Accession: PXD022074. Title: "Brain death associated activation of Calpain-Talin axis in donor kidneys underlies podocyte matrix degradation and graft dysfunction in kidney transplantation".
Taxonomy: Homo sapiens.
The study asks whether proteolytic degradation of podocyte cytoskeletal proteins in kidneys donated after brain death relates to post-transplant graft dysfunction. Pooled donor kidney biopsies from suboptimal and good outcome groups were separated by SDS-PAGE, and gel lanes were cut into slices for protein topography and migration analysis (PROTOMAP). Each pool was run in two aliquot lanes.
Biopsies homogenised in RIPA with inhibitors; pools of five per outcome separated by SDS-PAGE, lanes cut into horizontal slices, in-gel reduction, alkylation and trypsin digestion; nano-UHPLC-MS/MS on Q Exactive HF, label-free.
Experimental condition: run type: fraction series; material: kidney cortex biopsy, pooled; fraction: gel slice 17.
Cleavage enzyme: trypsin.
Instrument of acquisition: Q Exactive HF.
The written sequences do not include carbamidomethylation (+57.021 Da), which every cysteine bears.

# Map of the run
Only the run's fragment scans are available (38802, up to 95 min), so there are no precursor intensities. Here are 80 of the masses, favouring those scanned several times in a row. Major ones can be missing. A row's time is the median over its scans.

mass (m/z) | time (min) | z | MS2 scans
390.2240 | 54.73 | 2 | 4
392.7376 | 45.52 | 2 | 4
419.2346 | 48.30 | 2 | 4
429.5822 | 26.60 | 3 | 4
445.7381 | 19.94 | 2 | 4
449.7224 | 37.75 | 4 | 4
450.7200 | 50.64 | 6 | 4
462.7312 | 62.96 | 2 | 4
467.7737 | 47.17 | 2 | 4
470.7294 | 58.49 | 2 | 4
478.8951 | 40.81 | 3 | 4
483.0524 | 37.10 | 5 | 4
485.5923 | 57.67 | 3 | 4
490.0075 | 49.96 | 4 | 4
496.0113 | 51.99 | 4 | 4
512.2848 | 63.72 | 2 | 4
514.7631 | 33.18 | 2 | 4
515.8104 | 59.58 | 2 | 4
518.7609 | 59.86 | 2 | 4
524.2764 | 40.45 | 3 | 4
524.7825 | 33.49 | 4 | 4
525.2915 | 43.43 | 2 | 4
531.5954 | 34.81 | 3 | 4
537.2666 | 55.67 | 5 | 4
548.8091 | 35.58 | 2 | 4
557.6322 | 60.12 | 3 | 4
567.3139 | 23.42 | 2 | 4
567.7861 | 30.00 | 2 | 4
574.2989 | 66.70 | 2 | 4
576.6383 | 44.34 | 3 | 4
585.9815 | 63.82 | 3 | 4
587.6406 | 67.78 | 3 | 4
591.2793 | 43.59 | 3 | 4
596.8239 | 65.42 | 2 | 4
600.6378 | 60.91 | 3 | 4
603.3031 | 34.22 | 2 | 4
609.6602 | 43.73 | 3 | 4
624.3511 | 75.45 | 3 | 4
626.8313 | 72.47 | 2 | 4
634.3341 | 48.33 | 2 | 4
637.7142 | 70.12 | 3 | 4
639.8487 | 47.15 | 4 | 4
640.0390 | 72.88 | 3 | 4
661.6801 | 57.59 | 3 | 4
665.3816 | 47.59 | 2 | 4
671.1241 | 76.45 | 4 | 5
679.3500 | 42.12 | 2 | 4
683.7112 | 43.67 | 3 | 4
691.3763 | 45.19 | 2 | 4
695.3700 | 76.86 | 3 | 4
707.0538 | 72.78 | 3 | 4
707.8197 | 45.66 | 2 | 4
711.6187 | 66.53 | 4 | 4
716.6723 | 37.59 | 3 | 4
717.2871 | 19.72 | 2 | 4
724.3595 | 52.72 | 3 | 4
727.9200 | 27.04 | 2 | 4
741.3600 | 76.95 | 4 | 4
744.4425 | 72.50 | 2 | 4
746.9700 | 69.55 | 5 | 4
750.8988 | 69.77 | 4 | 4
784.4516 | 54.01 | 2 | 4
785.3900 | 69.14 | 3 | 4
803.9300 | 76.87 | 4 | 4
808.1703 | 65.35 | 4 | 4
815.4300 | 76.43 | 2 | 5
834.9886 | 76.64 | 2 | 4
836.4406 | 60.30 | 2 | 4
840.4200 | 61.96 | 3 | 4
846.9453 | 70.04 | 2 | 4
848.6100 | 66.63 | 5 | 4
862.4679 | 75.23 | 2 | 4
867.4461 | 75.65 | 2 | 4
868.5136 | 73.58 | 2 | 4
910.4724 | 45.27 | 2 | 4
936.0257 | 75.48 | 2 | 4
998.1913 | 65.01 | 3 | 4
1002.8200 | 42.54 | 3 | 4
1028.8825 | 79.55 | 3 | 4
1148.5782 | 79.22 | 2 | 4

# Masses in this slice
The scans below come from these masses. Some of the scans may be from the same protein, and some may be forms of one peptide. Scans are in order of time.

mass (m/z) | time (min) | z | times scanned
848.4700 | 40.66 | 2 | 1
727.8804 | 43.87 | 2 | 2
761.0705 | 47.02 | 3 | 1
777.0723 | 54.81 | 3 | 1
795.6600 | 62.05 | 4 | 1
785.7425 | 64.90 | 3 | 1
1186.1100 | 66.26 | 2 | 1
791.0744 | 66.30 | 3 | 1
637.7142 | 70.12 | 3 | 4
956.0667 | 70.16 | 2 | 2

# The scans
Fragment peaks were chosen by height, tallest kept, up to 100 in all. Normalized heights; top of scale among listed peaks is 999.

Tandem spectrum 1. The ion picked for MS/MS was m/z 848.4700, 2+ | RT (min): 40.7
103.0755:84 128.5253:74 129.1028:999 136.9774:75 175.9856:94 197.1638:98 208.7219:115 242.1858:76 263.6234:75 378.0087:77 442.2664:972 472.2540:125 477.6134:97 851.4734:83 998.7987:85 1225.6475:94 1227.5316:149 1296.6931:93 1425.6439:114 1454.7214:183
Fragment annotation: 442.2664 [y4], 1225.6475 [y11], 1296.6931 [y12 +A], 1454.7214 [y14 +SA], 242.1858 [b2 +LK], 129.1028 [y1-18], 851.4734 [y8-17]
Likeliest peptide: LKSAADELQANLPPTK
Estimated probability: 0.90

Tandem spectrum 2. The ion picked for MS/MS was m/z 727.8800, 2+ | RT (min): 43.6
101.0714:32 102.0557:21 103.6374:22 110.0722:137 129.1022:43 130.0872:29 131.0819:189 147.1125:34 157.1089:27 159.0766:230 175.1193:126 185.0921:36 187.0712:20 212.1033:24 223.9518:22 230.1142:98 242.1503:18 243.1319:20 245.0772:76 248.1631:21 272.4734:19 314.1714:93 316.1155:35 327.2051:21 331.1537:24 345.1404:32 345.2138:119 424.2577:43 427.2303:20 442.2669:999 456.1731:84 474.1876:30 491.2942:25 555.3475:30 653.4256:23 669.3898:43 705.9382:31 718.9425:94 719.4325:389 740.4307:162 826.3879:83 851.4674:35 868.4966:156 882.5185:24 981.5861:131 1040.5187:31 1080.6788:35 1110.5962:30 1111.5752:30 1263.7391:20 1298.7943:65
Fragment annotation: 147.1125 [y1 +K], 248.1631 [y2 +T], 345.2138 [y3 +P], 442.2669 [y4 +P], 555.3475 [y5 +L], 669.3898 [y6 +N], 740.4307 [y7 +A], 868.4966 [y8 +Q], 981.5861 [y9 +L], 491.2942 [y9^2], 1110.5962 [y10 +E], 159.0766 [b2 +SA], 230.1142 [b3 +A], 345.1404 [b4 +D], 474.1876 [b5 +E], 129.1022 [y1-18], 130.0872 [y1-17], 327.2051 [y3-18], 424.2577 [y4-18], 851.4674 [y8-17], 212.1033 [b3-18], 456.1731 [b5-18], 131.0819 [a2], 187.0712 [internal AD], 242.1503 [internal LQ], 243.1319 [internal EL], 245.0772 [internal DE], 316.1155 [internal ADE], 427.2303 [internal LQAN], 101.0714 [imm Q], 102.0557 [imm E]
Likeliest peptide: SAADELQANLPPTK
Estimated probability: 0.99

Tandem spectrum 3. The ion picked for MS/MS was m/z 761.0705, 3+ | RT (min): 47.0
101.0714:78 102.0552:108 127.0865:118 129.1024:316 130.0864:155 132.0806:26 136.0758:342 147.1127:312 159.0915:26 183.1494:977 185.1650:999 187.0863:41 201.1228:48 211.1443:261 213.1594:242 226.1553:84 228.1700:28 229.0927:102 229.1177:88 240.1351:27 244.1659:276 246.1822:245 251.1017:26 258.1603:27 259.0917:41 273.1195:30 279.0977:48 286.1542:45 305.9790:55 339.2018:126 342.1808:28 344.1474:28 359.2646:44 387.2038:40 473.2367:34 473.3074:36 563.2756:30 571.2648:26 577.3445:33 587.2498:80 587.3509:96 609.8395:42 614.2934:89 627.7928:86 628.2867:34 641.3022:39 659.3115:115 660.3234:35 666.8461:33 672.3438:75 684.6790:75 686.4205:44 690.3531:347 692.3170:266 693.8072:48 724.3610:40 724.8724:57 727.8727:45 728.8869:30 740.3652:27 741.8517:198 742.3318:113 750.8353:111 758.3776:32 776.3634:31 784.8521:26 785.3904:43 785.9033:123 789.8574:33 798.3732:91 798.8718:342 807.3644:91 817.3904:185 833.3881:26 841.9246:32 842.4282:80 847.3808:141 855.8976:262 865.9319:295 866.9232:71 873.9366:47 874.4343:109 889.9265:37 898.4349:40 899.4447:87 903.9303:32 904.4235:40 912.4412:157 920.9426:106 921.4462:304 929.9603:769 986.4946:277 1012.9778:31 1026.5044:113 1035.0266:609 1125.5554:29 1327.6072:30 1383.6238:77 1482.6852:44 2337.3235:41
Fragment annotation: 147.1127 [y1 +K], 246.1822 [y2 +V], 359.2646 [y3 +L], 473.3074 [y4 +N], 587.3509 [y5 +N], 686.4205 [y6 +V], 672.3438 [y11^2], 728.8869 [y12^2 +I], 785.9033 [y13^2 +N], 865.9319 [y14^2 +C], 929.9603 [y15^2 +Q], 986.4946 [y16^2 +I], 1035.0266 [y17^2 +P], 690.3531 [y17^3], 213.1594 [b2 +VI], 129.1024 [y1-18], 130.0864 [y1-17], 228.1700 [y2-18], 920.9426 [y15-18^2], 921.4462 [y15-17^2], 1026.5044 [y17-17^2], 724.8724 [b12-18^2], 185.1650 [a2], 339.2018 [internal PIQ], 101.0714 [imm Q], 102.0552 [imm E]
Likeliest peptide: VIPIQCNIRNEEEVNNLVK
Estimated probability: 0.99

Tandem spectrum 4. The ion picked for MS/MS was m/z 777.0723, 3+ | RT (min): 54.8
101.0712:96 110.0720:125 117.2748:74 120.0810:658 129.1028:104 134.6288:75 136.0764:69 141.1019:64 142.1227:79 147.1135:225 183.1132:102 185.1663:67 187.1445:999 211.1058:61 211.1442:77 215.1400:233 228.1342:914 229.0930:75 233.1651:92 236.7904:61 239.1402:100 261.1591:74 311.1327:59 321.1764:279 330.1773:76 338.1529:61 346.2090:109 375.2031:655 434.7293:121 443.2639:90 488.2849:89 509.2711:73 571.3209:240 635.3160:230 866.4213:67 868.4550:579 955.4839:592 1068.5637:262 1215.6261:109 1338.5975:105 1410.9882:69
Fragment annotation: 147.1135 [y1 +K], 321.1764 [y3 +SS], 571.3209 [y5 +HI], 868.4550 [y8 +PAE], 434.7293 [y8^2], 955.4839 [y9 +S], 1068.5637 [y10 +L], 1215.6261 [y11 +F], 228.1342 [b2 +IN], 375.2031 [b3 +F], 488.2849 [b4 +L], 129.1028 [y1-18], 211.1058 [b2-17], 229.0930 [internal NN], 233.1651 [internal FL-28], 261.1591 [internal FL], 635.3160 [internal PAEHIS], 101.0712 [imm Q], 110.0720 [imm H], 120.0810 [imm F]
Likeliest peptide: INFLVNNGGGQFLSPAEHISSK
Estimated probability: 0.90

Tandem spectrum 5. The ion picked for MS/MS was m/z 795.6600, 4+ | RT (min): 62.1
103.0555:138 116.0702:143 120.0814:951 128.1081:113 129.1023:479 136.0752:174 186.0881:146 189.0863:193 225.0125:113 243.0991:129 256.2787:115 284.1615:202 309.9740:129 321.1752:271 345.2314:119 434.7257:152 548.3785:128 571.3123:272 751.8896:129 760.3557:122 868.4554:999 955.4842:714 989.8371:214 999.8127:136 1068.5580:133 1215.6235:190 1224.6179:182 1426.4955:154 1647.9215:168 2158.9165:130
Fragment annotation: 321.1752 [y3 +SSK], 571.3123 [y5 +HI], 868.4554 [y8 +PAE], 434.7257 [y8^2], 955.4842 [y9 +S], 1068.5580 [y10 +L], 1215.6235 [y11 +F], 189.0863 [b2 +ST], 1224.6179 [b11], 129.1023 [y1-18], 284.1615 [b3-18], 186.0881 [internal GQ], 120.0814 [imm F]
Likeliest peptide: STLDTFGKINFLVNNGGGQFLSPAEHISSK at M+1
Estimated probability: 0.45
Other candidates: STLDTFGKINFLVNN(deam)GGGQFLSPAEHISSK (prob. 0.35); STLDTFGKINFLVN(deam)NGGGQFLSPAEHISSK (prob. 0.05); another sequence or form (prob. 0.15)
Either deamidation, or the instrument picked a heavier isotope.

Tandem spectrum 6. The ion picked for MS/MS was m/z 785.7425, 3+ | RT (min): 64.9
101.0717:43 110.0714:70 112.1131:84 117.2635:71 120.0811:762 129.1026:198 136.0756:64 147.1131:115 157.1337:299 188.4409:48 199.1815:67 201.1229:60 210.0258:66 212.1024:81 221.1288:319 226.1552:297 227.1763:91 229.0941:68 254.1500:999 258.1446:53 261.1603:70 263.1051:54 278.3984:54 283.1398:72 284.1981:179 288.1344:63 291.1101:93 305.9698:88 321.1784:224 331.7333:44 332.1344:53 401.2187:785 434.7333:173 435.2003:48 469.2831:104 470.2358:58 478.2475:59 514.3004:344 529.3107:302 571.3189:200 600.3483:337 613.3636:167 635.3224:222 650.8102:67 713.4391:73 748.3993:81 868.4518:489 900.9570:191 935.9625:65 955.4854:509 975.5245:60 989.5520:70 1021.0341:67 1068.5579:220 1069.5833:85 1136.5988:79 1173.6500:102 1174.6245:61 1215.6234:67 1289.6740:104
Relative to scan 4, this peptide measures about 26.01 Da heavier. Shared peaks include that scan's y1, y3, y5, y8, y8^2, y10 and y11. Moved by the same mass: that scan's b2 to 254.1500, b3 to 401.2187, b4 to 514.3004.
Fragment annotation: 147.1131 [y1 +K], 321.1784 [y3 +SS], 571.3189 [y5 +HI], 868.4518 [y8 +PAE], 434.7333 [y8^2], 478.2475 [y9^2 +S], 1068.5579 [y10 +L], 1215.6234 [y11 +F], 254.1500 [b2 +(+26)-IN], 401.2187 [b3 +F], 514.3004 [b4 +L], 613.3636 [b5 +V], 955.4854 [b9], 129.1026 [y1-18], 112.1131 [a1], 226.1552 [a2], 201.1229 [internal LS], 229.0941 [internal NN], 261.1603 [internal FL], 435.2003 [internal PAEH], 101.0717 [imm Q], 110.0714 [imm H], 120.0811 [imm F]
Likeliest peptide: (+26)-INFLVNNGGGQFLSPAEHISSK
Estimated probability: 0.90

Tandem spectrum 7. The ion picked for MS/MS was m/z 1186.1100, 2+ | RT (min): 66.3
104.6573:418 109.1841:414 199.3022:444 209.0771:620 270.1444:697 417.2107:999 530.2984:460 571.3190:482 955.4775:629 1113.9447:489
Fragment annotation: 571.3190 [y5], 955.4775 [y9], 270.1444 [b2 +(ac)-IN], 417.2107 [b3 +F], 530.2984 [b4 +L]
Likeliest peptide: (ac)-INFLVNNGGGQFLSPAEHISSK
Estimated probability: 0.35
Other candidates: another sequence or form (prob. 0.65)

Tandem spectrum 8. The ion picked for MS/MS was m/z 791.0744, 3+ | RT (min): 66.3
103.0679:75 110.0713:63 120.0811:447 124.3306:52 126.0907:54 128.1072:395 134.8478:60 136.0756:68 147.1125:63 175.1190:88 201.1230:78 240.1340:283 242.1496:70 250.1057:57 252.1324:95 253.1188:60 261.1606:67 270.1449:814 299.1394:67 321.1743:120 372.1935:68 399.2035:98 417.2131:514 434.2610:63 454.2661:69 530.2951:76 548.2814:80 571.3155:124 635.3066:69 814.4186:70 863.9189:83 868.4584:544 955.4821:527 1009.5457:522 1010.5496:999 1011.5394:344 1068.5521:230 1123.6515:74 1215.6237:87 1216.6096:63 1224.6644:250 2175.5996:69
Relative to scan 4, the neutral mass is about 42.01 Da heavier. Shared peaks include that scan's y1, y3, y5, y8, y9, y10 and y11. Moved by the same mass: that scan's b2 to 270.1449, b3 to 417.2131, b4 to 530.2951.
Fragment annotation: 147.1125 [y1 +K], 321.1743 [y3 +SS], 434.2610 [y4 +I], 571.3155 [y5 +H], 868.4584 [y8 +PAE], 955.4821 [y9 +S], 1068.5521 [y10 +L], 1215.6237 [y11 +F], 270.1449 [b2 +(ac)-IN], 417.2131 [b3 +F], 530.2951 [b4 +L], 252.1324 [b2-18], 253.1188 [b2-17], 399.2035 [b3-18], 128.1072 [a1], 242.1496 [a2], 201.1230 [internal LS], 261.1606 [internal FL], 548.2814 [internal PAEHI], 110.0713 [imm H], 120.0811 [imm F]
Likeliest peptide: (ac)-INFLVNNGGGQFLSPAEHISSK
Estimated probability: 0.80
Other candidates: another sequence or form (prob. 0.20)

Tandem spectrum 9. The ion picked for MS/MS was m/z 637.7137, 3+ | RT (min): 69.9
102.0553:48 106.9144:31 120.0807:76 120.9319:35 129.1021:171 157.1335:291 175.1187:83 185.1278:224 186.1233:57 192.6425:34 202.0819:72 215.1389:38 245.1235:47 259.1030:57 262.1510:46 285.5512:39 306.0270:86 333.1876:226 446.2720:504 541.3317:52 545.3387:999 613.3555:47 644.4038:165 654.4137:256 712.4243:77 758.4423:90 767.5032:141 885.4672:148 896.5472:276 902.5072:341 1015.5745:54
Fragment annotation: 175.1187 [y1 +R], 262.1510 [y2 +S], 333.1876 [y3 +A], 446.2720 [y4 +I], 545.3387 [y5 +V], 644.4038 [y6 +V], 758.4423 [y7 +N], 902.5072 [y9 +GS], 1015.5745 [y10 +L], 185.1278 [b2 +AI], 541.3317 [b5 +VKE], 654.4137 [b6 +L], 767.5032 [b7 +L], 896.5472 [b8 +E], 245.1235 [y2-17], 885.4672 [y9-17], 157.1335 [a2], 202.0819 [internal SN], 259.1030 [internal GSN], 102.0553 [imm E]
Likeliest peptide: AIVKELLELGSNVVIASR
Estimated probability: 0.99

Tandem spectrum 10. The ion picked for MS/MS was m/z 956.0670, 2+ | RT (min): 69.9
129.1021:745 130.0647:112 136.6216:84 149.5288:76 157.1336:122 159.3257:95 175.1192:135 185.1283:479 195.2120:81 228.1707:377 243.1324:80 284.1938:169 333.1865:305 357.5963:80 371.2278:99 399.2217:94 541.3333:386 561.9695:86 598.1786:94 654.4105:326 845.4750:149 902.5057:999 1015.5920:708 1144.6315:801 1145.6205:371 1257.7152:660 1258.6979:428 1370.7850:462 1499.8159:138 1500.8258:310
The same neutral mass as scan 9, at another charge and at about the same time. Shared peaks include that scan's b2, b5, b6, y1, y3, y9 and y10.
Fragment annotation: 175.1192 [y1 +R], 333.1865 [y3 +AS], 845.4750 [y8], 902.5057 [y9 +G], 1015.5920 [y10 +L], 1144.6315 [y11 +E], 1257.7152 [y12 +L], 1370.7850 [y13 +L], 1499.8159 [y14 +E], 185.1283 [b2 +AI], 284.1938 [b3 +V], 541.3333 [b5 +KE], 654.4105 [b6 +L], 157.1336 [a2], 228.1707 [internal VK], 243.1324 [internal EL], 371.2278 [internal KEL]
Likeliest peptide: AIVKELLELGSNVVIASR
Estimated probability: 0.99

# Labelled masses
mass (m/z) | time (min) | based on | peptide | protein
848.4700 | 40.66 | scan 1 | LKSAADELQANLPPTK | PECR
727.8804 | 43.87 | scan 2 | SAADELQANLPPTK | PECR
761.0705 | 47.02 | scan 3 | VIPIQCNIRNEEEVNNLVK | PECR
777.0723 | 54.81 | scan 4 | INFLVNNGGGQFLSPAEHISSK | PECR
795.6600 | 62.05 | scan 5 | STLDTFGKINFLVNNGGGQFLSPAEHISSK at M+1 (uncertain) | PECR
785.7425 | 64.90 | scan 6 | (+26)-INFLVNNGGGQFLSPAEHISSK | PECR
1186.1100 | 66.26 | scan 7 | (ac)-INFLVNNGGGQFLSPAEHISSK (only a guess) | PECR, if the peptide is right
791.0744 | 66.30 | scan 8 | (ac)-INFLVNNGGGQFLSPAEHISSK (uncertain) | PECR, if the peptide is right
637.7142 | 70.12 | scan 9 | AIVKELLELGSNVVIASR | PECR
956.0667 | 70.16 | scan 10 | AIVKELLELGSNVVIASR | PECR

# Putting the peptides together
- Scans 1, 2, 3, 4, 5, 6, 9 and 10: 6 peptides of Peroxisomal trans-2-enoyl-CoA reductase (PECR, Q9BY49). These scans cover residues 33-50, 55-70 and 74-122 of its 303 residues. Scans 7 and 8 may belong here too.